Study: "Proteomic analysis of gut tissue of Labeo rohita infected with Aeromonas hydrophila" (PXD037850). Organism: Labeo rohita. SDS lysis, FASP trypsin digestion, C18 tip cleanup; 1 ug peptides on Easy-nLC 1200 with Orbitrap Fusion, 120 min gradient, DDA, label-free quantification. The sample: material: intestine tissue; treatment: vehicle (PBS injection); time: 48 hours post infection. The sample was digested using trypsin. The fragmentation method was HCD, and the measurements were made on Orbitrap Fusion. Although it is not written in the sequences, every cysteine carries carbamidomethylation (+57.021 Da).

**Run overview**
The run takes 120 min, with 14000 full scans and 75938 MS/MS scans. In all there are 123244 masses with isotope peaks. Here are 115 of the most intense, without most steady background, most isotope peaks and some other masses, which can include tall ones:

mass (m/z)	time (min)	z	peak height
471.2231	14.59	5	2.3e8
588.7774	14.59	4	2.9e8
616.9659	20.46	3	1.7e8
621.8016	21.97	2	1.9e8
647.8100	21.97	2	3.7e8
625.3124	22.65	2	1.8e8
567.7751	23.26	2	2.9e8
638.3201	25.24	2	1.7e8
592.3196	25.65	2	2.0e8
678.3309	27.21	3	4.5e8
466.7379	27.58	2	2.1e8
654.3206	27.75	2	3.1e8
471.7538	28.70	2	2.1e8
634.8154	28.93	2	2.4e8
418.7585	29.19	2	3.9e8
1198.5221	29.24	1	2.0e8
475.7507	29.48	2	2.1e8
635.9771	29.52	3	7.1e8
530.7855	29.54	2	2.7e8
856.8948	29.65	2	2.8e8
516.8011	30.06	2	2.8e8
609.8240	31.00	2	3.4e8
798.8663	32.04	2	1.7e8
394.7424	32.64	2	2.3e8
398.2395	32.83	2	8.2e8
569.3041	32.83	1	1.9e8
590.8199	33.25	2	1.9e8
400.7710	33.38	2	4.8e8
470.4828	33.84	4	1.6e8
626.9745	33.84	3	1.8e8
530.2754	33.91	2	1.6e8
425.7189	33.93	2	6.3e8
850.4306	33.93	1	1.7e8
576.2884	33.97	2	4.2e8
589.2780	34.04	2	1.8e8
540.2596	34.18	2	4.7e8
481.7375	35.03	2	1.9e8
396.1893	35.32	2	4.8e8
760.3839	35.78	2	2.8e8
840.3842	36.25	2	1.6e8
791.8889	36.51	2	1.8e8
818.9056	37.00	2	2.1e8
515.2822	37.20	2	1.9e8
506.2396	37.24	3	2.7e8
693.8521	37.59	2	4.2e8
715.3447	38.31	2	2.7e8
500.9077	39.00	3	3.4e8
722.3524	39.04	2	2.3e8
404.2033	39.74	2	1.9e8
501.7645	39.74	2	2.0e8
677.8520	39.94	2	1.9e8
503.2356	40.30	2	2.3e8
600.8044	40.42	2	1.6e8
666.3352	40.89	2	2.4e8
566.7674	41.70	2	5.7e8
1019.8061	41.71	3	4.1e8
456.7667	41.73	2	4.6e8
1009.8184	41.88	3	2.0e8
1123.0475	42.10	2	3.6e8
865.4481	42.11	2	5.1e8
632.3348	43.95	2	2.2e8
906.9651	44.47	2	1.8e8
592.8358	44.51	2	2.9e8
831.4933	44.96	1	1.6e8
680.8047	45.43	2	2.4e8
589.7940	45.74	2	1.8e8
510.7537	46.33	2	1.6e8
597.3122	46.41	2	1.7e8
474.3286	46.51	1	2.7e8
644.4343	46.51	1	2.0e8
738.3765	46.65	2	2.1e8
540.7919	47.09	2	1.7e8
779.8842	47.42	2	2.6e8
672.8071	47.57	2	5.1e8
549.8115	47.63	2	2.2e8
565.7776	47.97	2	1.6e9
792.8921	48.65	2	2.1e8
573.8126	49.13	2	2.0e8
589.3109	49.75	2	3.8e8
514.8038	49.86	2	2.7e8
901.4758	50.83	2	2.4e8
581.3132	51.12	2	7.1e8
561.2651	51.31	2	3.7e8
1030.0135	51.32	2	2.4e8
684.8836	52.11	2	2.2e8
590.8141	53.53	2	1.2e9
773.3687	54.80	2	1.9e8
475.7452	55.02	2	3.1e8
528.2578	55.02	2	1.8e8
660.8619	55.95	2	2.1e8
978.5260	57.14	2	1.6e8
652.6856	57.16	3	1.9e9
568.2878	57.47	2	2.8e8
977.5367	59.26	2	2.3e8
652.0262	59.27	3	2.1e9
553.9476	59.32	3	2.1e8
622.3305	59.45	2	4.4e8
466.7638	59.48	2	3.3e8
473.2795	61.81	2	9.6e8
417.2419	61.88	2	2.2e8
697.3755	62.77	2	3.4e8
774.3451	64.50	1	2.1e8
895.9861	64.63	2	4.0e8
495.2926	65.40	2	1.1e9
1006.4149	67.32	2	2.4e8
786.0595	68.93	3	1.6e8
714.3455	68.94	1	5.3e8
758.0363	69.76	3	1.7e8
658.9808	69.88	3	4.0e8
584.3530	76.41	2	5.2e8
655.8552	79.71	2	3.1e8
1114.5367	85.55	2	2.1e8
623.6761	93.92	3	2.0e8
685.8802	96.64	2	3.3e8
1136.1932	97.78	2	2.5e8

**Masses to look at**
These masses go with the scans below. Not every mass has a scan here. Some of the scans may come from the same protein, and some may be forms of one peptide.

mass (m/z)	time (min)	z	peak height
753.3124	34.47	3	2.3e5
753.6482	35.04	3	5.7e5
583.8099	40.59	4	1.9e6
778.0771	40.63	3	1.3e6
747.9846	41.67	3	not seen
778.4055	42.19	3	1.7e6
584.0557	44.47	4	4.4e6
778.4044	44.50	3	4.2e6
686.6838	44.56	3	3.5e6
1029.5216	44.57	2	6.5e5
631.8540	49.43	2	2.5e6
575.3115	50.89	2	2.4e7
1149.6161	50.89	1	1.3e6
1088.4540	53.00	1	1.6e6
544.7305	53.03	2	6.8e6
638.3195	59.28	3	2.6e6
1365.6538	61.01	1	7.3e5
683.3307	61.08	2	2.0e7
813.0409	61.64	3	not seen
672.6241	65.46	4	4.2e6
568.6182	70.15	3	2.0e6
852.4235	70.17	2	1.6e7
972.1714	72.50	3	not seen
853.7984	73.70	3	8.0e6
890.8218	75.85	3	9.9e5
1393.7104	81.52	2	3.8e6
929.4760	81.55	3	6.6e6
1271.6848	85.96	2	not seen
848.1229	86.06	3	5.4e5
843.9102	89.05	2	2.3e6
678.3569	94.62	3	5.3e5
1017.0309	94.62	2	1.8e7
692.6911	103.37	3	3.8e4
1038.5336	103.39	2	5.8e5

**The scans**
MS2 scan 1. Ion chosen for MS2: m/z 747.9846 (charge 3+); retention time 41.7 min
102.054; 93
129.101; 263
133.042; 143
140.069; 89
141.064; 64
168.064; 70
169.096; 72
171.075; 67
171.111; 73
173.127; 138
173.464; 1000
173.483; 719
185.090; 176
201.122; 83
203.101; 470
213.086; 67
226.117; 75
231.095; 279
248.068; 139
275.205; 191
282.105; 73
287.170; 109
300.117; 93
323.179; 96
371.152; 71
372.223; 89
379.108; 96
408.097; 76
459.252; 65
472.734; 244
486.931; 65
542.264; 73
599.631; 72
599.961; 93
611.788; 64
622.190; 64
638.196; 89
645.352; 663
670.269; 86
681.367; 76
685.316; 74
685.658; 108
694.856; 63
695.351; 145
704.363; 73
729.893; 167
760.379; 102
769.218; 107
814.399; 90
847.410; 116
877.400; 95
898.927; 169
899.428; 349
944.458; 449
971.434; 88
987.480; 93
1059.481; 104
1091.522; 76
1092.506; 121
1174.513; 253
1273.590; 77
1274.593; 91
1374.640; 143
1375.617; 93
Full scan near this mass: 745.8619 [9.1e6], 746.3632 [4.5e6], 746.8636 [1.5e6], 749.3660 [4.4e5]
Interpretation: TECSCMVTVDDPSDPSADKK
Match confidence: confident
Explained peaks:
mz,ion
275.205,y2+
645.352,y6+
323.179,y6++
760.379,y7+
847.410,y8+
944.458,y9+
472.734,y9++
1059.481,y10+
1174.513,y11+
1273.590,y12+
1374.640,y13+
231.095,b2+
638.196,b5+
769.218,b6+
129.101,y1-H2O+
372.223,y3-H2O+
213.086,b2-H2O+
203.101,a2+
282.105,int. DPS-H2O
300.117,int. DPS
371.152,int. DPSA
379.108,int. SCM
408.097,int. CSC
102.054,imm E
133.042,imm C(cam)
1274.593,y12+ isotope

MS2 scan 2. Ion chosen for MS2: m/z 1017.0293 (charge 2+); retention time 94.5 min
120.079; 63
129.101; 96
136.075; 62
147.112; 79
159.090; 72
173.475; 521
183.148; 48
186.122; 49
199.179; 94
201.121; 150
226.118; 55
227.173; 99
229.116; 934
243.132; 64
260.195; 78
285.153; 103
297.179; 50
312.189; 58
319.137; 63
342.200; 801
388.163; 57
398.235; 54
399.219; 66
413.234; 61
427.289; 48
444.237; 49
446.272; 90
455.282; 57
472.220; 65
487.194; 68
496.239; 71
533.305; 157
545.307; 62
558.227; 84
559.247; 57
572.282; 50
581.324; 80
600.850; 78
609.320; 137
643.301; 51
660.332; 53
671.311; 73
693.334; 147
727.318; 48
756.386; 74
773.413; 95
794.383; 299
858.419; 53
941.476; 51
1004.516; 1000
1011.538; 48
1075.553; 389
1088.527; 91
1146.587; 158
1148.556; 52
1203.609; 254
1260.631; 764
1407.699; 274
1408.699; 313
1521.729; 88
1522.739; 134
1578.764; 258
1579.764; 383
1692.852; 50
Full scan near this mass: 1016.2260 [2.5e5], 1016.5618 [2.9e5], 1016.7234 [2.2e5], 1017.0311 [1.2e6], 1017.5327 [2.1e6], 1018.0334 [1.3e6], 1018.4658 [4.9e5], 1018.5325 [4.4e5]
Interpretation: VELLGNFGGAAPITCSWLK
Match confidence: confident
Explained peaks:
mz,ion
147.112,y1+
260.195,y2+
446.272,y3+
533.305,y4+
693.334,y5+
794.383,y6+
1004.516,y8+
1075.553,y9+
1146.587,y10+
1203.609,y11+
1260.631,y12+
1407.699,y13+
1521.729,y14+
1578.764,y15+
229.116,b2+
342.200,b3+
455.282,b4+
773.413,b7+
129.101,y1-H2O+
609.320,b6-NH3+
756.386,b7-NH3+
201.121,a2+
427.289,a4+
199.179,int. LL-CO
227.173,int. LL
243.132,int. EL
285.153,int. LGN
312.189,int. PIT
319.137,int. GNF
398.235,int. LLGN
413.234,int. ELLG
472.220,int. PITC
559.247,int. PITCS
120.079,imm F
159.090,imm W
1408.699,y13+ isotope
1522.739,y14+ isotope
1579.764,y15+ isotope

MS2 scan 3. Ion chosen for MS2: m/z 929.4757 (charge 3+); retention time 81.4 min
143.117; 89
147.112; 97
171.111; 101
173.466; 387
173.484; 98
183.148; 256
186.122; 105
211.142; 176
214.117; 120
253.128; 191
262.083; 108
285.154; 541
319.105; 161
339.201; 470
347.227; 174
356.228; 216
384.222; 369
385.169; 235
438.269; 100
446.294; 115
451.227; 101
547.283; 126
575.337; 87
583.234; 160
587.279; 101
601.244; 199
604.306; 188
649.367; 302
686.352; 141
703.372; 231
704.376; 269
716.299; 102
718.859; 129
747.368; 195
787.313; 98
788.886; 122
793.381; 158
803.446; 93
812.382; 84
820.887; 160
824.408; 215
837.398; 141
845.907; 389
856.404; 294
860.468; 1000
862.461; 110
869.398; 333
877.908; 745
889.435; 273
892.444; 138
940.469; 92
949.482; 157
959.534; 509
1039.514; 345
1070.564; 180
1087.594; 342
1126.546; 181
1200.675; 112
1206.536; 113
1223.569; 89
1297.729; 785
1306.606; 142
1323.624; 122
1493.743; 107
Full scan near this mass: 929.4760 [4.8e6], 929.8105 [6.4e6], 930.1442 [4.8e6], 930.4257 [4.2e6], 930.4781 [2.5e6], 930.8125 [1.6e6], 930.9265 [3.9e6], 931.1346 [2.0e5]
Interpretation: AVNVYGVGEPSAESEPIQVGVEEVTVK
Match confidence: confident
Explained peaks:
mz,ion
147.112,y1+
347.227,y3+
446.294,y4+
575.337,y5+
704.376,y6+
803.446,y7+
860.468,y8+
959.534,y9+
1087.594,y10+
1200.675,y11+
1297.729,y12+
649.367,y12++
949.482,y18++
171.111,b2+
285.154,b3+
384.222,b4+
547.283,b5+
604.306,b6+
703.372,b7+
889.435,b9+
1070.564,y10-NH3+
892.444,y17-NH3++
587.279,b6-NH3+
686.352,b7-NH3+
1126.546,b12-H2O+
143.117,a2+
356.228,a4+
183.148,int. PI-CO
186.122,int. VN-CO
211.142,int. PI
214.117,int. VN
339.201,int. PIQ
385.169,int. EPSA
438.269,int. PIQV
601.244,int. PSAESE

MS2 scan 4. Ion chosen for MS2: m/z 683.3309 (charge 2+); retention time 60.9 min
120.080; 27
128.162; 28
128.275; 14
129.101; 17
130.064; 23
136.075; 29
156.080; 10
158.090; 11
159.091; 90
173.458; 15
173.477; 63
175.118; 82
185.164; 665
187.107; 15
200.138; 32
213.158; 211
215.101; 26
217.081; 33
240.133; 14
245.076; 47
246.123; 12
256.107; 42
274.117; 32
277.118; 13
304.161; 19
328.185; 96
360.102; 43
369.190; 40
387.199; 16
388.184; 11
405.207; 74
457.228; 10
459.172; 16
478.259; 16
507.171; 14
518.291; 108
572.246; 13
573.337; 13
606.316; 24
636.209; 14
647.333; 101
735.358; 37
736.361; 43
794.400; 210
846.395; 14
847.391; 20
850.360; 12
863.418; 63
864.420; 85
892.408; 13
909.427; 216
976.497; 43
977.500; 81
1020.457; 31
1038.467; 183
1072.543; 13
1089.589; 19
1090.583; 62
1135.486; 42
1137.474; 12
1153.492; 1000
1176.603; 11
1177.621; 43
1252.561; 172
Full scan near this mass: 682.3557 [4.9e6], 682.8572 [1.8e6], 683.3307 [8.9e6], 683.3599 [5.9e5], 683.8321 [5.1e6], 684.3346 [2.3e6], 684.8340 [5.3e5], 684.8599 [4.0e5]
Interpretation: IVDEDFELTER
Match confidence: confident
Explained peaks:
mz,ion
175.118,y1+
304.161,y2+
405.207,y3+
518.291,y4+
647.333,y5+
794.400,y6+
909.427,y7+
1038.467,y8+
1153.492,y9+
1252.561,y10+
213.158,b2+
328.185,b3+
457.228,b4+
158.090,y1-NH3+
387.199,y3-H2O+
388.184,y3-NH3+
892.408,y7-NH3+
1020.457,y8-H2O+
1135.486,y9-H2O+
185.164,a2+
187.107,int. VD-CO
215.101,int. VD
217.081,int. DE-CO
245.076,int. DE
277.118,int. FE
360.102,int. DED
459.172,int. VDED
507.171,int. DEDF
120.080,imm F
Another precursor seems to contribute: WSLLQEQTTTR [z=2] - b2+ 274.117, y4+ 478.259, y5+ 606.316, y6+ 735.358, y7+ 863.418, y8+ 976.497, y9+ 1089.589

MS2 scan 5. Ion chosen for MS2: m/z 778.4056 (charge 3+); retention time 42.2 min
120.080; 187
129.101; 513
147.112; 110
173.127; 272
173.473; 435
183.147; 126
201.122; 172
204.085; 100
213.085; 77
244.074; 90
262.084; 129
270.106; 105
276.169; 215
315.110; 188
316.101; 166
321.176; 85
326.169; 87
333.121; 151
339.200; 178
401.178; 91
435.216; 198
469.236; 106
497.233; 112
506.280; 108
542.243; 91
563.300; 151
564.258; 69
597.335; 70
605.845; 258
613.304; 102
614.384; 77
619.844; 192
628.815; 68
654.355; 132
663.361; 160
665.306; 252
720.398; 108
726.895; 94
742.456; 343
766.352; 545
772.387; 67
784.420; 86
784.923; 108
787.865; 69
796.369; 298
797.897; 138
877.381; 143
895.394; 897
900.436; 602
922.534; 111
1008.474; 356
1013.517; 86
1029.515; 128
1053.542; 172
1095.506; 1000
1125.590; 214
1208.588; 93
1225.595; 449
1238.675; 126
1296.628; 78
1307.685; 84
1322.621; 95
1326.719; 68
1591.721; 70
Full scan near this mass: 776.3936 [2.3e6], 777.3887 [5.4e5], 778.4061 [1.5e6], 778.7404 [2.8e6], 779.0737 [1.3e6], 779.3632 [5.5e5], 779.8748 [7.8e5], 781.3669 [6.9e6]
Interpretation: FKKPIQPGN(+0.98)GGISIETTENSSK
Match confidence: probable
Explained peaks:
mz,ion
147.112,y1+
321.176,y3+
435.216,y4+
564.258,y5+
665.306,y6+
766.352,y7+
895.394,y8+
1008.474,y9+
1095.506,y10+
1208.588,y11+
1322.621,y13+
1591.721,y16+
796.369,y16++
1029.515,y20++
276.169,b2+
742.456,b6+
506.280,b9++
1125.590,b11+
563.300,b11++
1238.675,b12+
619.844,b12++
663.361,b13++
784.420,b15++
129.101,y1-H2O+
877.381,y8-H2O+
787.865,y16-NH3++
1307.685,b13-H2O+
654.355,b13-H2O++
772.387,parent-H2O+++
173.127,int. IS-CO
201.122,int. IS
270.106,int. PGN(+0.98)
339.200,int. PIQ
497.233,int. PGN(+0.98)GGI
120.080,imm F
784.923,b15++ isotope

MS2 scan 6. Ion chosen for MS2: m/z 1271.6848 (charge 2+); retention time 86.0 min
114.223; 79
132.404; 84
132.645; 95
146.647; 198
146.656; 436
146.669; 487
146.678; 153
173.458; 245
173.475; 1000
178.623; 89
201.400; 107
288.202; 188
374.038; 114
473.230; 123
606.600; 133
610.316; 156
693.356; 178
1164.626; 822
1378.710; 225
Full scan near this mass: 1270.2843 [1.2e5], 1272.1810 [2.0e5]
Interpretation: (-17.03)-QASLNLTIVDKPDPPAGIPAASDIR
Match confidence: possible
Explained peaks:
mz,ion
288.202,y2+
1164.626,y12+
610.316,b6+
1378.710,b13+
473.230,y4-NH3+
693.356,b7-H2O+

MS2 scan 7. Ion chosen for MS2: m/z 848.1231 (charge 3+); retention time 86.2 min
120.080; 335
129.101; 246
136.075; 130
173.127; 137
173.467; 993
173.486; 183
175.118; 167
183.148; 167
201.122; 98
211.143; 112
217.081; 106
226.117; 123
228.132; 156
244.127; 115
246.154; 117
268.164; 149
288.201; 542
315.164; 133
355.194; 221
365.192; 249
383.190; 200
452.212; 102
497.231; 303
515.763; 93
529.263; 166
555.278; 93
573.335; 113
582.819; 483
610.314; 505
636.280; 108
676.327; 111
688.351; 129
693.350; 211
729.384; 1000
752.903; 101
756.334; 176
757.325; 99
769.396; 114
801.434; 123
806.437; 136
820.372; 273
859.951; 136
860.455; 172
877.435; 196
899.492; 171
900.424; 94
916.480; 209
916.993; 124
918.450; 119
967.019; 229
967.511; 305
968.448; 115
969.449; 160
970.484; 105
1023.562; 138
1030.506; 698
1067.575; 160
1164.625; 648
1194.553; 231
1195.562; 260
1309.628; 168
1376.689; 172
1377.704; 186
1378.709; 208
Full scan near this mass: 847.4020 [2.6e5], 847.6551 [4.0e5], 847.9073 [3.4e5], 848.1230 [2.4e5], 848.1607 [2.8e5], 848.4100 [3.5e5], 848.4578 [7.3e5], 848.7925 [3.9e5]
Interpretation: (-17.03)-QASLNLTIVDKPDPPAGIPAASDIR
Match confidence: confident
Explained peaks:
mz,ion
175.118,y1+
288.201,y2+
729.384,y7+
365.192,y7++
899.492,y9+
1067.575,y11+
1164.625,y12+
582.819,y12++
752.903,y15++
859.951,y17++
967.019,y19++
1023.562,y20++
383.190,b4+
497.231,b5+
610.314,b6+
1378.709,b13+
693.350,b7-H2O+
806.437,b8-H2O+
355.194,a4+
173.127,int. SL-CO
183.148,int. IP-CO
201.122,int. SL
211.143,int. IP
226.117,int. PAG
228.132,int. LN
244.127,int. DK
268.164,int. GIP
315.164,int. SLN
860.455,y17++ isotope

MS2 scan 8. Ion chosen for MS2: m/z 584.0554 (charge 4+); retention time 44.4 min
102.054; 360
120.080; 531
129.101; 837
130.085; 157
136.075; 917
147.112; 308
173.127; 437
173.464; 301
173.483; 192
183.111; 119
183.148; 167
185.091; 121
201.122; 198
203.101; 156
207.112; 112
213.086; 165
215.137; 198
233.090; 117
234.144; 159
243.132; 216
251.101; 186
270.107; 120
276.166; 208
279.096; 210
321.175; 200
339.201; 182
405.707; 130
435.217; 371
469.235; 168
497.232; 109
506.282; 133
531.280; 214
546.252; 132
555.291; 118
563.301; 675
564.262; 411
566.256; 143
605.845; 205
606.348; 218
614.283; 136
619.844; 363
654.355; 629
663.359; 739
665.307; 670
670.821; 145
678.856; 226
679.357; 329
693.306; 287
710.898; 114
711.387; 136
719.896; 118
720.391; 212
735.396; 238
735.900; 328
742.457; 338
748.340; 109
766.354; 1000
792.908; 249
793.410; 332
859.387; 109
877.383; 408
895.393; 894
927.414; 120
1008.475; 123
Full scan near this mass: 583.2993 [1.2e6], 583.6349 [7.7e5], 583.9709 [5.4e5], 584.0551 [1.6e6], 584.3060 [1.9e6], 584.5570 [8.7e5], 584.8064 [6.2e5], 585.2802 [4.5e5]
Same neutral mass as scan 5, in a different charge state, but 2 min later. Shared peaks include that scan's y1+, y3+, y4+, y5+, y6+, y7+, y8+ and y9+.
Interpretation: FKKPIQPGN(+0.98)GGISIETTENSSK
Match confidence: probable
Explained peaks:
mz,ion
147.112,y1+
234.144,y2+
321.175,y3+
435.217,y4+
564.262,y5+
665.307,y6+
766.354,y7+
895.393,y8+
1008.475,y9+
276.166,b2+
742.457,b6+
506.282,b9++
563.301,b11++
619.844,b12++
663.359,b13++
719.896,b14++
129.101,y1-H2O+
130.085,y1-NH3+
546.252,y5-H2O+
748.340,y7-H2O+
877.383,y8-H2O+
654.355,b13-H2O++
710.898,b14-H2O++
711.387,b14-NH3++
173.127,int. IS-CO
183.111,int. IS-H2O
185.091,int. TT-H2O
201.122,int. IS
203.101,int. TT
215.137,int. IE-CO
243.132,int. IE
270.107,int. PGN(+0.98)
339.201,int. PIQ
497.232,int. PGN(+0.98)GGI
102.054,imm E
120.080,imm F

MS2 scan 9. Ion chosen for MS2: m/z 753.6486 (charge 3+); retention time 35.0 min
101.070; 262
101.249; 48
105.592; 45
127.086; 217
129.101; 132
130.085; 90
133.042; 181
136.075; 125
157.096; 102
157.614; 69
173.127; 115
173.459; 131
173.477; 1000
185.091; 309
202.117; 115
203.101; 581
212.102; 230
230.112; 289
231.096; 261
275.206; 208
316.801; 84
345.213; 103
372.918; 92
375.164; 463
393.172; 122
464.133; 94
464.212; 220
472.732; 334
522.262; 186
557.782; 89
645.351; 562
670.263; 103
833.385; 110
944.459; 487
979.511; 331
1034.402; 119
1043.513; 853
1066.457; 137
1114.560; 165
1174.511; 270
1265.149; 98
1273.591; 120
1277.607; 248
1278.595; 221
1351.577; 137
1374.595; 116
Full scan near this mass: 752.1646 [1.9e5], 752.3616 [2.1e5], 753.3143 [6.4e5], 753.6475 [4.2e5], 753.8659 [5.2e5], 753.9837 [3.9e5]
Interpretation: TECSCM(+15.99)VTVDDPSDPSADKK isolated at M+1
Match confidence: probable
Explained peaks:
mz,ion
275.206,y2+
645.351,y6+
944.459,y9+
472.732,y9++
1174.511,y11+
1273.591,y12+
231.096,b2+
129.101,y1-H2O+
130.085,y1-NH3+
203.101,a2+
133.042,imm C(cam)

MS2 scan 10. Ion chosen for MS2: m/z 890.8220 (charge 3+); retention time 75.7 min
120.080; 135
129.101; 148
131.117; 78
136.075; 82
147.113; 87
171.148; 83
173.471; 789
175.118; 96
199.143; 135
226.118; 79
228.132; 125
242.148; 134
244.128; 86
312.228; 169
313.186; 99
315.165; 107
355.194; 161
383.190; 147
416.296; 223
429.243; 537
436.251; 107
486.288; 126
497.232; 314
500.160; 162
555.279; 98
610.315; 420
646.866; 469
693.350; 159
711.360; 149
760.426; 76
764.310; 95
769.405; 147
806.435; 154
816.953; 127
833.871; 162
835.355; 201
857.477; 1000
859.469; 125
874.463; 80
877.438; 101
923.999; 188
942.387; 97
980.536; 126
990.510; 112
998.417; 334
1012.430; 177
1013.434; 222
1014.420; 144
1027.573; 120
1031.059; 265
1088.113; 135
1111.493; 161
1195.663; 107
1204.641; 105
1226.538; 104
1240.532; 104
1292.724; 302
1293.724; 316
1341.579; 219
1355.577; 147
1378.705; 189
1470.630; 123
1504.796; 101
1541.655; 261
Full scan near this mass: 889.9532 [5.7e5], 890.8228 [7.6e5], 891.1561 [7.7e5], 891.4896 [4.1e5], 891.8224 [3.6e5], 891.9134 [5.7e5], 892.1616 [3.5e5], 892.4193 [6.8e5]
Relative to scan 7, this peptide measures about 128.10 Da heavier. Shared peaks include that scan's b4+, b5+, b6+ and b13+. Shifted by that mass, divided by the ion's charge: that scan's y2+ to 416.296 (y3+ here), y7+ to 857.477 (y8+ here), y7++ to 429.243 (y8++ here), y9+ to 1027.573 (y10+ here), y11+ to 1195.663 (y12+ here).
Interpretation: (-17.03)-QASLNLTIVDKPDPPAGIPAASDIRK
Match confidence: confident
Explained peaks:
mz,ion
147.113,y1+
416.296,y3+
760.426,y7+
857.477,y8+
429.243,y8++
1027.573,y10+
1195.663,y12+
1292.724,y13+
646.866,y13++
1504.796,y15+
816.953,y16++
874.463,y17++
923.999,y18++
980.536,y19++
1031.059,y20++
383.190,b4+
497.232,b5+
610.315,b6+
711.360,b7+
1378.705,b13+
129.101,y1-H2O+
693.350,b7-H2O+
806.435,b8-H2O+
355.194,a4+
226.118,int. PAG
228.132,int. LN
242.148,int. AGI
244.128,int. DK
315.165,int. SLN
436.251,int. PPAGI
1293.724,y13+ isotope

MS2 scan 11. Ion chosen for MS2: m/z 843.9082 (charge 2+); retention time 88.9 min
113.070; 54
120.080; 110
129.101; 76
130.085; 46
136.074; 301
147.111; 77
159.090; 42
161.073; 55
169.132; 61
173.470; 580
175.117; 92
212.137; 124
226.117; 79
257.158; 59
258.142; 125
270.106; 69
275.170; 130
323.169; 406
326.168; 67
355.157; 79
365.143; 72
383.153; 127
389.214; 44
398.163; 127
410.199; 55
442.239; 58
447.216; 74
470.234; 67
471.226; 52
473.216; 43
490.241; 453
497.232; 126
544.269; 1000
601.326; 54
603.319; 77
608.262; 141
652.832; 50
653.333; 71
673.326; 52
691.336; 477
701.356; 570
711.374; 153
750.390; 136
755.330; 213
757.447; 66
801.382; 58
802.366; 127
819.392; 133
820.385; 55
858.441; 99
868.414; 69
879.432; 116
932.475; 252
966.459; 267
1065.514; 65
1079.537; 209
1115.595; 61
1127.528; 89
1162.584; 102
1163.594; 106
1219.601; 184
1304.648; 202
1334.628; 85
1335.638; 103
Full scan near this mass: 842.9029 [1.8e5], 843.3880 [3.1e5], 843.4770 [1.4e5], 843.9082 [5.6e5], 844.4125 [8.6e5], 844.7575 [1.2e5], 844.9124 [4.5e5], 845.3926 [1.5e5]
Interpretation: (-17.03)-QSSPPQFLQFPGDQK
Match confidence: confident
Explained peaks:
mz,ion
147.111,y1+
275.170,y2+
447.216,y4+
544.269,y5+
691.336,y6+
819.392,y7+
410.199,y7++
932.475,y8+
1079.537,y9+
1304.648,y11+
652.832,y11++
701.356,y12++
383.153,b4+
608.262,b6+
755.330,b7+
868.414,b8+
129.101,y1-H2O+
130.085,y1-NH3+
257.158,y2-H2O+
258.142,y2-NH3+
673.326,y6-H2O+
801.382,y7-H2O+
802.366,y7-NH3+
365.143,b4-H2O+
355.157,a4+
226.117,int. PQ
270.106,int. PGD
323.169,int. PPQ
389.214,int. QFL
398.163,int. PGDQ
470.234,int. PPQF
711.374,int. PPQFLQ
120.080,imm F
653.333,y11++ isotope

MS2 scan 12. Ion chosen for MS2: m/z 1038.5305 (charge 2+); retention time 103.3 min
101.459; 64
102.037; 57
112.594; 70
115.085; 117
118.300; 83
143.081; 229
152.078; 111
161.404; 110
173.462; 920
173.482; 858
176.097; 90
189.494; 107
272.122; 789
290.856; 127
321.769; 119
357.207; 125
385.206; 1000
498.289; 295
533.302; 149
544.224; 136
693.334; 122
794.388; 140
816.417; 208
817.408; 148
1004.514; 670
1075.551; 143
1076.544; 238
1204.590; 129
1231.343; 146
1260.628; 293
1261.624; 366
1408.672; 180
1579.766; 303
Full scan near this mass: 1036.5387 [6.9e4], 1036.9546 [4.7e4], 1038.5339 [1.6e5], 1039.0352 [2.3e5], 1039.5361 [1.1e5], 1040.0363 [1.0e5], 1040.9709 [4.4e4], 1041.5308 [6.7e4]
Compared with scan 2, this peptide measures about 43.00 Da heavier. Shared peaks include scan 2's y4+, y5+, y6+, y8+, y9+ and y12+. Shifted by that mass: that scan's b2+ to 272.122, b3+ to 385.206, b4+ to 498.289, b7+ to 816.417.
Interpretation: (+43.01)-VELLGNFGGAAPITCSWLK
Match confidence: probable
Explained peaks:
mz,ion
533.302,y4+
693.334,y5+
794.388,y6+
1004.514,y8+
1075.551,y9+
1260.628,y12+
143.081,b1+
272.122,b2+
385.206,b3+
498.289,b4+
816.417,b7+
115.085,a1+
357.207,a3+
1261.624,y12+ isotope

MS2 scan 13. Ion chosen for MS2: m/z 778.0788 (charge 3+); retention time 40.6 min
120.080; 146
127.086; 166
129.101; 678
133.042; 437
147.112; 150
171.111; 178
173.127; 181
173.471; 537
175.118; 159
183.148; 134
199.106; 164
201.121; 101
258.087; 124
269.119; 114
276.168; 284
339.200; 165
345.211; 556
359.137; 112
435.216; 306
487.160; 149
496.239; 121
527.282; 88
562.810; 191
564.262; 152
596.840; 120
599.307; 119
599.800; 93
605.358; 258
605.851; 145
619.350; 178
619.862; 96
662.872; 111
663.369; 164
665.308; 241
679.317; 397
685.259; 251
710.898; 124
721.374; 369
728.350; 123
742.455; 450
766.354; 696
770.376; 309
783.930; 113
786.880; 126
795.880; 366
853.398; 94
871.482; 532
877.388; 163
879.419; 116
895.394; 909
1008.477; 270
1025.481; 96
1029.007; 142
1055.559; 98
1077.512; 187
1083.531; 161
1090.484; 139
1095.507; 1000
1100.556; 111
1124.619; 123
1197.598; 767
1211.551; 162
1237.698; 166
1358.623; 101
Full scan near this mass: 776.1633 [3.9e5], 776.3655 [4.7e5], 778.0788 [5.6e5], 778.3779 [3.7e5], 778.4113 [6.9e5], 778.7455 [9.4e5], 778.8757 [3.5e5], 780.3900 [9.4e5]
Compared with scan 8, this peptide measures about 0.98 Da lighter. Recurring here: scan 8's b6+, y1+, y4+, y5+, y6+, y7+, y8+ and y9+. Shifted by that mass, divided by the ion's charge: scan 8's b11++ to 562.810, b12++ to 619.350, b13++ to 662.872.
Interpretation: FKKPIQPGNGGISIETTENSSK
Match confidence: confident
Explained peaks:
mz,ion
147.112,y1+
435.216,y4+
564.262,y5+
665.308,y6+
766.354,y7+
895.394,y8+
1008.477,y9+
1095.507,y10+
795.880,y16++
276.168,b2+
742.455,b6+
1124.619,b11+
562.810,b11++
1237.698,b12+
619.350,b12++
662.872,b13++
783.930,b15++
129.101,y1-H2O+
877.388,y8-H2O+
786.880,y16-H2O++
710.898,b14-NH3++
171.111,int. GI
173.127,int. IS-CO
201.121,int. IS
339.200,int. PIQ
120.080,imm F
663.369,b13++ isotope
Another precursor seems to contribute: TPCPNDPQTSLPTK [z=2] - b2+ 199.106, y3+ 345.211, b3+ 359.137, b6+ 685.259, y8+ 871.482, y10+ 1100.556, y11+ 1197.598

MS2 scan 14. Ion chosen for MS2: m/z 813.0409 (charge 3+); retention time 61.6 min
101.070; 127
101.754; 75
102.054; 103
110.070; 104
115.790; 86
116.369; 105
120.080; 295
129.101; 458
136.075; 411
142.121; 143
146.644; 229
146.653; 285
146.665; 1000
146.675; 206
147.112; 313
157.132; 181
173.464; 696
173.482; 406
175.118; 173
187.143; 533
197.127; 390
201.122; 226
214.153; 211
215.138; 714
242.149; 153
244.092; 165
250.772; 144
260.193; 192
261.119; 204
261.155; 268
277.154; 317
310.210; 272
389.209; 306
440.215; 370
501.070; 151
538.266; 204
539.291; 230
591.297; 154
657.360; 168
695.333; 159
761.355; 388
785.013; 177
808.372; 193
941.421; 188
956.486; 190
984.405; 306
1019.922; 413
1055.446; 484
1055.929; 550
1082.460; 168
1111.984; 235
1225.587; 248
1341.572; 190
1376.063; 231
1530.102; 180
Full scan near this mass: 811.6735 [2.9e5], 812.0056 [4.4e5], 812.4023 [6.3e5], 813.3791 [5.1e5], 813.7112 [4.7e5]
Interpretation: LTIAASDQDHCGCYTLELQNK
Match confidence: probable
Explained peaks:
mz,ion
147.112,y1+
261.155,y2+
389.209,y3+
1225.587,y10+
984.405,y16++
1019.922,y17++
1055.446,y18++
1111.984,y19++
215.138,b2+
129.101,y1-H2O+
197.127,b2-H2O+
310.210,b3-H2O+
187.143,a2+
101.070,imm Q
102.054,imm E
110.070,imm H
136.075,imm Y

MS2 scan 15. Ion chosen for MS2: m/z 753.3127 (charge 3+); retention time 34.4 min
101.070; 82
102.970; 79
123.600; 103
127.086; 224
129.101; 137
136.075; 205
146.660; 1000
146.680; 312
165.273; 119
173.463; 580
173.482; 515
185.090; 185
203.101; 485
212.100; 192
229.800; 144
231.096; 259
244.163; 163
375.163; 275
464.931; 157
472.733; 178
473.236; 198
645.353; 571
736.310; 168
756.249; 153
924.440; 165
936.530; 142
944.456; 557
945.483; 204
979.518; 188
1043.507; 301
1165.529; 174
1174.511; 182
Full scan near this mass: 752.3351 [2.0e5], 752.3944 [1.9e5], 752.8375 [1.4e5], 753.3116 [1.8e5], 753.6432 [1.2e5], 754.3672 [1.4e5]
Against scan 1, this peptide measures about 15.98 Da heavier. Shared peaks include that scan's b2+, y6+, y9+, y9++ and y11+.
Interpretation: TECSCM(+15.99)VTVDDPSDPSADKK
Match confidence: possible
Explained peaks:
mz,ion
645.353,y6+
944.456,y9+
472.733,y9++
1174.511,y11+
231.096,b2+
129.101,y1-H2O+
203.101,a2+
473.236,y9++ isotope

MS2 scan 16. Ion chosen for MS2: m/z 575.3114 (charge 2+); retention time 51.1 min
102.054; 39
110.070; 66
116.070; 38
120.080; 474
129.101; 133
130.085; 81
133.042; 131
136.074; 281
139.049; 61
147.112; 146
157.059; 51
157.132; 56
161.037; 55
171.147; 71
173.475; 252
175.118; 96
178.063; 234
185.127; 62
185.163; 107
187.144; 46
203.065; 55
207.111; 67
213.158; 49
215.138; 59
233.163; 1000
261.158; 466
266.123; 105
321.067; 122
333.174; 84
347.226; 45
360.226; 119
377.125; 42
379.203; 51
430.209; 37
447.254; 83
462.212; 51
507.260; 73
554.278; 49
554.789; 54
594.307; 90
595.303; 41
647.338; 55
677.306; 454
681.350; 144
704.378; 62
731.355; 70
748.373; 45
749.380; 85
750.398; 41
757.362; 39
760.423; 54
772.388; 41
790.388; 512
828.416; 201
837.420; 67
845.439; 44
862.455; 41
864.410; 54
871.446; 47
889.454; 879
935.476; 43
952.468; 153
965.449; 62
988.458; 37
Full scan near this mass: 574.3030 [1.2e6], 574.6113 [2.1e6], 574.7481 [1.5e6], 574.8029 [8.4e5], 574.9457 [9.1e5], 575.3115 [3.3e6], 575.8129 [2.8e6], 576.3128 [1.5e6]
Interpretation: FIVLSQEGEK
Match confidence: confident
Explained peaks:
mz,ion
147.112,y1+
333.174,y3+
462.212,y4+
677.306,y6+
790.388,y7+
889.454,y8+
261.158,b2+
360.226,b3+
129.101,y1-H2O+
130.085,y1-NH3+
871.446,y8-H2O+
233.163,a2+
185.163,int. IV-CO
213.158,int. IV
102.054,imm E
120.080,imm F

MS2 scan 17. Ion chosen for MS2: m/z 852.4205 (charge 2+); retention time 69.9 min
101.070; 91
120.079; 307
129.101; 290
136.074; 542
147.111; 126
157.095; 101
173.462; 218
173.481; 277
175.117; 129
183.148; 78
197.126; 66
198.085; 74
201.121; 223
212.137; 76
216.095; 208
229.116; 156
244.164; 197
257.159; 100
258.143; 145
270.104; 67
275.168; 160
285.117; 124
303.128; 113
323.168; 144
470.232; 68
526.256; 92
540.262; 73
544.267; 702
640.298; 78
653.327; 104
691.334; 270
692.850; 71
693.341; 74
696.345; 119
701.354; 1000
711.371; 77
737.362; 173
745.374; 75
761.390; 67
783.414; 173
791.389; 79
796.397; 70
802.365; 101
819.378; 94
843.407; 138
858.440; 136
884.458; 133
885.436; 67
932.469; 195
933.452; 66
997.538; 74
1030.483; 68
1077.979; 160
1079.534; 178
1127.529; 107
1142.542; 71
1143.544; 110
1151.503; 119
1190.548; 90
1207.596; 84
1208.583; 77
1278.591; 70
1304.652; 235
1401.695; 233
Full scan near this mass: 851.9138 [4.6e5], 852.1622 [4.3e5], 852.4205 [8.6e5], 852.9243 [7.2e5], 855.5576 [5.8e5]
Against scan 11, this peptide measures about 17.02 Da heavier. Shared peaks include that scan's y1+, y2+, y5+, y6+, y8+, y9+, y11+ and y12++. Shifted by that mass: scan 11's b8+ to 885.436.
Interpretation: QSSPPQFLQFPGDQK
Match confidence: confident
Explained peaks:
mz,ion
147.111,y1+
275.168,y2+
544.267,y5+
691.334,y6+
932.469,y8+
1079.534,y9+
1207.596,y10+
1304.652,y11+
1401.695,y12+
701.354,y12++
216.095,b2+
303.128,b3+
885.436,b8+
129.101,y1-H2O+
257.159,y2-H2O+
258.143,y2-NH3+
526.256,y5-H2O+
802.365,y7-NH3+
198.085,b2-H2O+
285.117,b3-H2O+
1142.542,b10-H2O+
1143.544,b10-NH3+
101.070,a1+
843.407,parent-H2O++
270.104,int. PGD
323.168,int. PPQ
470.232,int. PPQF
711.371,int. PPQFLQ
761.390,int. PQFLQF
120.079,imm F

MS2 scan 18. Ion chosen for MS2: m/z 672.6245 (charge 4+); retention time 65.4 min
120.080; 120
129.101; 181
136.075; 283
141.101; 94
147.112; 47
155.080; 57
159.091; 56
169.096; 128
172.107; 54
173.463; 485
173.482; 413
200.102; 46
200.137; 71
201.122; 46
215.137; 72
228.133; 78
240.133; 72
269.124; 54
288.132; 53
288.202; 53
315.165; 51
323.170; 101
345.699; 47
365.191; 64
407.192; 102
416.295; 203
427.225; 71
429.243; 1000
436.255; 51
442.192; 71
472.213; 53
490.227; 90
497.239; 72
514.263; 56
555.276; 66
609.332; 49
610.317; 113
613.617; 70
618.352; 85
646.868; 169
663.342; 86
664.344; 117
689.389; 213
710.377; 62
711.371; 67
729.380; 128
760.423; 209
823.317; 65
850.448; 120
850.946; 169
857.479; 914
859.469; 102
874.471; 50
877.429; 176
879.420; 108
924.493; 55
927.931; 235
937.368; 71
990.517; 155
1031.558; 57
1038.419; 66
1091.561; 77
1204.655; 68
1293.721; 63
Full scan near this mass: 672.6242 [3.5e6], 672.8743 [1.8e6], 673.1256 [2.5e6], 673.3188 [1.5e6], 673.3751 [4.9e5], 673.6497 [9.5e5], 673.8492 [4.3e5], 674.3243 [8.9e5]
Relative to scan 10, this peptide measures about 17.02 Da heavier. Recurring here: that scan's y1+, y3+, y7+, y8+, y8++, y13++ and y17++. Shifted by that mass: that scan's b5+ to 514.263.
Interpretation: QASLNLTIVDKPDPPAGIPAASDIRK
Match confidence: probable
Explained peaks:
mz,ion
147.112,y1+
416.295,y3+
618.352,y5+
689.389,y6+
760.423,y7+
857.479,y8+
429.243,y8++
646.868,y13++
874.471,y17++
200.102,b2+
514.263,b5+
129.101,y1-H2O+
200.137,y3-NH3++
269.124,b3-H2O+
497.239,b5-NH3+
609.332,b6-H2O+
610.317,b6-NH3+
710.377,b7-H2O+
711.371,b7-NH3+
850.448,b17-H2O++
850.946,b17-NH3++
172.107,a2+
141.101,int. PA-CO
169.096,int. PA
201.122,int. SL
215.137,int. LT
228.133,int. LN
240.133,int. PAA
315.165,int. SLN
323.170,int. PPAG
407.192,int. PDPP
436.255,int. PPAGI
442.192,int. PAASD
555.276,int. PAASDI

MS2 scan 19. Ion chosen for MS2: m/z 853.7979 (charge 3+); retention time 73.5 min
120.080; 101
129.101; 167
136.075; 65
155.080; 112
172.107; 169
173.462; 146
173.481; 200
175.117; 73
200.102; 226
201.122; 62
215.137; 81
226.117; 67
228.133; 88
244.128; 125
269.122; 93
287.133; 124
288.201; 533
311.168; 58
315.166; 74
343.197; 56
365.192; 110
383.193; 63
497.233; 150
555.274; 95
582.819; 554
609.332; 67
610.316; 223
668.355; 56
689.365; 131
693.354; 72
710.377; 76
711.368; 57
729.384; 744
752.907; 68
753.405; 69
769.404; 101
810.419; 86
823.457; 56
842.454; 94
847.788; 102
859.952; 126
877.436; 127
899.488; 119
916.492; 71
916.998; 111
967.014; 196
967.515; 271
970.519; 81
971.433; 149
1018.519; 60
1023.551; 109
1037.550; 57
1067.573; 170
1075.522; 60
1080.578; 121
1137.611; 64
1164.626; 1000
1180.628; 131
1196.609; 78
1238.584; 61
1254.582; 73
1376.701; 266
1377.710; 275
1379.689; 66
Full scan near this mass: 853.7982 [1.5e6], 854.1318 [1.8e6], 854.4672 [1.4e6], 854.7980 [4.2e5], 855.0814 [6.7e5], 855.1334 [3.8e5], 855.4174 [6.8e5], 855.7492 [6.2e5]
Relative to scan 7, the neutral mass is about 17.02 Da heavier. Shared peaks include scan 7's y9+, y11+, y12+, y12++, y15++, y17++, y19++ and y20++.
Interpretation: QASLNLTIVDKPDPPAGIPAASDIR
Match confidence: confident
Explained peaks:
mz,ion
175.117,y1+
288.201,y2+
729.384,y7+
365.192,y7++
899.488,y9+
970.519,y10+
1067.573,y11+
1164.626,y12+
582.819,y12++
1376.701,y14+
752.907,y15++
810.419,y16++
859.952,y17++
916.492,y18++
967.014,y19++
1023.551,y20++
1080.578,y21++
1180.628,y23++
200.102,b2+
287.133,b3+
269.122,b3-H2O+
383.193,b4-NH3+
497.233,b5-NH3+
609.332,b6-H2O+
610.316,b6-NH3+
710.377,b7-H2O+
711.368,b7-NH3+
823.457,b8-H2O+
1037.550,b10-H2O+
1377.710,b13-H2O+
689.365,b13-H2O++
172.107,a2+
847.788,parent-H2O+++
201.122,int. SL
215.137,int. LT
226.117,int. PAG
228.133,int. LN
244.128,int. DK
315.166,int. SLN
343.197,int. VDK
555.274,int. PAASDI
753.405,y15++ isotope
916.998,y18++ isotope
967.515,y19++ isotope

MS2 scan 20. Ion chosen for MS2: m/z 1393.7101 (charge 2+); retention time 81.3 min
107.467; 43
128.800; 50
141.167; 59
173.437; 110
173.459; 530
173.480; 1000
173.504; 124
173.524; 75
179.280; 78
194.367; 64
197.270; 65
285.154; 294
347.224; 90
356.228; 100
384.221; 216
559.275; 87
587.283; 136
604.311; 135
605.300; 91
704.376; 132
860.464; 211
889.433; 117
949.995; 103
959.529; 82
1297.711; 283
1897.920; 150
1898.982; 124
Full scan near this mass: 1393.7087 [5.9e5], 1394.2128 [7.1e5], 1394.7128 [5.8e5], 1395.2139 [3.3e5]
Same neutral mass as scan 3, at another charge and at about the same time. Shared peaks include that scan's b4+, b6+, b9+, y3+, y6+, y8+, y9+ and y12+.
Interpretation: AVNVYGVGEPSAESEPIQVGVEEVTVK
Match confidence: probable
Explained peaks:
mz,ion
347.224,y3+
704.376,y6+
860.464,y8+
959.529,y9+
1297.711,y12+
285.154,b3+
384.221,b4+
604.311,b6+
889.433,b9+
587.283,b6-NH3+
356.228,a4+

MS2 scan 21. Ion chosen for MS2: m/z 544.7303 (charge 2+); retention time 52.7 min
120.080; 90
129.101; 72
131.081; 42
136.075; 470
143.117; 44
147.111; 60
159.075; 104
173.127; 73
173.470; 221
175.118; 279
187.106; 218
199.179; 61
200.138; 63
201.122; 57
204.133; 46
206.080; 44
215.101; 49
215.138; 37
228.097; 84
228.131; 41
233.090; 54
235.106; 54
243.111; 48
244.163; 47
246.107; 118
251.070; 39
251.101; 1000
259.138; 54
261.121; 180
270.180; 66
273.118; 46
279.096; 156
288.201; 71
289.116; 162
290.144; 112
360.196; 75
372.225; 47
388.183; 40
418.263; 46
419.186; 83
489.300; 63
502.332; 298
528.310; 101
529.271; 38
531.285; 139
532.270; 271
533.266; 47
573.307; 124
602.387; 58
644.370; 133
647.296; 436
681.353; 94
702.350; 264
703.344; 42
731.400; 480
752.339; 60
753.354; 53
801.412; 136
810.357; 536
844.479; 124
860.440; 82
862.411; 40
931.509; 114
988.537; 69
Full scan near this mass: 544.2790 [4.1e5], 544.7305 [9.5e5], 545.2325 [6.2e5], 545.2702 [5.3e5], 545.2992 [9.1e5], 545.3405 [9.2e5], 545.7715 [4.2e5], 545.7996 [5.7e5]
Interpretation: DYYDIEDR
Match confidence: confident
Explained peaks:
mz,ion
175.118,y1+
290.144,y2+
419.186,y3+
532.270,y4+
647.296,y5+
810.357,y6+
279.096,b2+
273.118,y2-NH3+
251.101,a2+
136.075,imm Y
Another precursor seems to contribute: TGSLSLNELR [z=2] - b2+ 159.075, b3+ 246.107, y2+ 288.201, y4+ 531.285, y5+ 644.370, y6+ 731.400, y7+ 844.479, y8+ 931.509, y9+ 988.537

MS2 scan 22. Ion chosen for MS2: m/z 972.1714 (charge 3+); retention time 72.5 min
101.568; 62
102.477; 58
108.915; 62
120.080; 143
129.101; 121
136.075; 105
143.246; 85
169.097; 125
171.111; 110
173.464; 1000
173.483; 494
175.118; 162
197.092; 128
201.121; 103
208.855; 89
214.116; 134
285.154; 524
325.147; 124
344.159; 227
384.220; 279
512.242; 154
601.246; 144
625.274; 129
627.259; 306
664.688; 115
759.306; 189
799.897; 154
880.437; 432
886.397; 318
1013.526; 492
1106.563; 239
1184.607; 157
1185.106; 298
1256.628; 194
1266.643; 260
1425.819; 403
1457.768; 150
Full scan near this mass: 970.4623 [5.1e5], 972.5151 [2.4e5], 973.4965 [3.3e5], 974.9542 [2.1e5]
Compared with scan 20, this peptide measures about 128.09 Da heavier. Shared peaks include that scan's b3+ and b4+. Shifted by that mass: scan 20's y12+ to 1425.819 (y13+ here).
Interpretation: AVNVYGVGEPSAESEPIQVGVEEVTVKK
Match confidence: probable
Explained peaks:
mz,ion
1425.819,y13+
1013.526,y19++
1106.563,y21++
1184.607,y23++
171.111,b2+
285.154,b3+
384.220,b4+
129.101,y1-H2O+
214.116,int. GVG
601.246,int. PSAESE
136.075,imm Y
1185.106,y23++ isotope

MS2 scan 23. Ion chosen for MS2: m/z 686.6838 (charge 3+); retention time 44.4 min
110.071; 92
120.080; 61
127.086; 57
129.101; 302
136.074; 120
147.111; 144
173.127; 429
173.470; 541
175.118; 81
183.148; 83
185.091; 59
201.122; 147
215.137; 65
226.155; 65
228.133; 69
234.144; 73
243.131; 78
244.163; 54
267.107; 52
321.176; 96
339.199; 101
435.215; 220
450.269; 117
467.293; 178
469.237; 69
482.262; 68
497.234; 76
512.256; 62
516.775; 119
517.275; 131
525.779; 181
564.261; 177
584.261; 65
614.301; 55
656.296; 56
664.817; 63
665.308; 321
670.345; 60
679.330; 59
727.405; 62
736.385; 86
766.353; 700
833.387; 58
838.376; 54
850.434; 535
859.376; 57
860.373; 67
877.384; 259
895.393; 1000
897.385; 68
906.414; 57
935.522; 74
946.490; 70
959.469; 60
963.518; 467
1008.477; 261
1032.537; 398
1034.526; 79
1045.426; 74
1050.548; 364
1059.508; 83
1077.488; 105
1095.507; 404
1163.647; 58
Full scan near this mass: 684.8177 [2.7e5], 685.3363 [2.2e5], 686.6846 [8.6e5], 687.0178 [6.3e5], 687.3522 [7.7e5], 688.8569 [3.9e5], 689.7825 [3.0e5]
Against scan 8, this peptide measures about 275.16 Da lighter. Shared peaks include that scan's y2+, y3+, y4+, y5+, y6+, y7+, y8+ and y9+. Moved by the same mass, divided by the ion's charge: scan 8's b6+ to 467.293 (b4+ here), b12++ to 482.262 (b10++ here), b13++ to 525.779 (b11++ here).
Interpretation: KPIQPGN(+0.98)GGISIETTENSSK
Match confidence: probable
Explained peaks:
mz,ion
147.111,y1+
234.144,y2+
321.176,y3+
435.215,y4+
564.261,y5+
665.308,y6+
766.353,y7+
895.393,y8+
1008.477,y9+
1095.507,y10+
226.155,b2+
467.293,b4+
736.385,b7+
850.434,b9+
963.518,b10+
482.262,b10++
1050.548,b11+
525.779,b11++
1163.647,b12+
129.101,y1-H2O+
877.384,y8-H2O+
1077.488,y10-H2O+
450.269,b4-NH3+
946.490,b10-NH3+
1032.537,b11-H2O+
516.775,b11-H2O++
935.522,a10+
173.127,int. IS-CO
201.122,int. IS
215.137,int. IE-CO
228.133,int. GGI
243.131,int. IE
339.199,int. PIQ
497.234,int. PGN(+0.98)GGI
517.275,b11-H2O++ isotope

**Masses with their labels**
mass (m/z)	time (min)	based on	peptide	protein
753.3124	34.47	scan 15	TECSCM(+15.99)VTVDDPSDPSADKK (uncertain)	Myosin light chain kinase, smooth muscle (A0A498NP17), if the peptide is right
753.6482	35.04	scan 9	TECSCM(+15.99)VTVDDPSDPSADKK isolated at M+1	Myosin light chain kinase, smooth muscle (A0A498NP17)
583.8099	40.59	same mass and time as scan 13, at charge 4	FKKPIQPGNGGISIETTENSSK	Myosin light chain kinase, smooth muscle (A0A498NP17)
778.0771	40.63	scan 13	FKKPIQPGNGGISIETTENSSK	Myosin light chain kinase, smooth muscle (A0A498NP17)
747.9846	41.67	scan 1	TECSCMVTVDDPSDPSADKK	Myosin light chain kinase, smooth muscle (A0A498NP17)
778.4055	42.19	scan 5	FKKPIQPGN(+0.98)GGISIETTENSSK	Myosin light chain kinase, smooth muscle (A0A498NP17)
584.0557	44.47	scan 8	FKKPIQPGN(+0.98)GGISIETTENSSK	Myosin light chain kinase, smooth muscle (A0A498NP17)
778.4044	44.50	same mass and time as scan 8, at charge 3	FKKPIQPGN(+0.98)GGISIETTENSSK	Myosin light chain kinase, smooth muscle (A0A498NP17)
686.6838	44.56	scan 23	KPIQPGN(+0.98)GGISIETTENSSK	Myosin light chain kinase, smooth muscle (A0A498NP17)
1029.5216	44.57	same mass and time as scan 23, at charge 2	KPIQPGN(+0.98)GGISIETTENSSK	Myosin light chain kinase, smooth muscle (A0A498NP17)
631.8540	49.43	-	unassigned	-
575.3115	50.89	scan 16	FIVLSQEGEK	Myosin light chain kinase, smooth muscle (A0A498NP17)
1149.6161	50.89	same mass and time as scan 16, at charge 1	FIVLSQEGEK	Myosin light chain kinase, smooth muscle (A0A498NP17)
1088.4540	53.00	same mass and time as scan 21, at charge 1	DYYDIEDR	Myosin light chain kinase, smooth muscle (A0A498NP17)
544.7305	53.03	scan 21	DYYDIEDR	Myosin light chain kinase, smooth muscle (A0A498NP17)
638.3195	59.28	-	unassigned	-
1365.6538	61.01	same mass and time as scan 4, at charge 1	IVDEDFELTER	Myosin light chain kinase, smooth muscle (A0A498NP17)
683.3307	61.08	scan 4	IVDEDFELTER	Myosin light chain kinase, smooth muscle (A0A498NP17)
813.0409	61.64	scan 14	LTIAASDQDHCGCYTLELQNK	Myosin light chain kinase, smooth muscle (A0A498NP17)
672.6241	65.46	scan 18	QASLNLTIVDKPDPPAGIPAASDIRK	Myosin light chain kinase, smooth muscle (A0A498NP17)
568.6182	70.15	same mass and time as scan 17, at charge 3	QSSPPQFLQFPGDQK	Myosin light chain kinase, smooth muscle (A0A498NP17)
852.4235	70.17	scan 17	QSSPPQFLQFPGDQK	Myosin light chain kinase, smooth muscle (A0A498NP17)
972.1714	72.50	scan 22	AVNVYGVGEPSAESEPIQVGVEEVTVKK	Myosin light chain kinase, smooth muscle (A0A498NP17)
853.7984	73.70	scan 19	QASLNLTIVDKPDPPAGIPAASDIR	Myosin light chain kinase, smooth muscle (A0A498NP17)
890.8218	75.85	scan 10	(-17.03)-QASLNLTIVDKPDPPAGIPAASDIRK	Myosin light chain kinase, smooth muscle (A0A498NP17)
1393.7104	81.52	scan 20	AVNVYGVGEPSAESEPIQVGVEEVTVK	Myosin light chain kinase, smooth muscle (A0A498NP17)
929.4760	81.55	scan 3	AVNVYGVGEPSAESEPIQVGVEEVTVK	Myosin light chain kinase, smooth muscle (A0A498NP17)
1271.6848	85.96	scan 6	(-17.03)-QASLNLTIVDKPDPPAGIPAASDIR (uncertain)	Myosin light chain kinase, smooth muscle (A0A498NP17), if the peptide is right
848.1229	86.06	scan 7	(-17.03)-QASLNLTIVDKPDPPAGIPAASDIR	Myosin light chain kinase, smooth muscle (A0A498NP17)
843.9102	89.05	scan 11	(-17.03)-QSSPPQFLQFPGDQK	Myosin light chain kinase, smooth muscle (A0A498NP17)
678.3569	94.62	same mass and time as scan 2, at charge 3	VELLGNFGGAAPITCSWLK	Myosin light chain kinase, smooth muscle (A0A498NP17)
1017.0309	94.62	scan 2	VELLGNFGGAAPITCSWLK	Myosin light chain kinase, smooth muscle (A0A498NP17)
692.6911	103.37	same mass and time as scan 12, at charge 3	(+43.01)-VELLGNFGGAAPITCSWLK	Myosin light chain kinase, smooth muscle (A0A498NP17)
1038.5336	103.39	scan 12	(+43.01)-VELLGNFGGAAPITCSWLK	Myosin light chain kinase, smooth muscle (A0A498NP17)

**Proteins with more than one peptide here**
- Scans 1, 2, 3, 4, 5, 7, 8, 9, 10, 11, 12, 13, 14, 16, 17, 18, 19, 20, 21, 22 and 23: 13 peptides of Myosin light chain kinase, smooth muscle (ROHU_036044, A0A498NP17). These scans cover residues 214-223, 250-269, 295-309, 316-377, 382-407, 468-495, 528-535 and 548-558 of its 909 residues. Scans 6 and 15 may belong here too.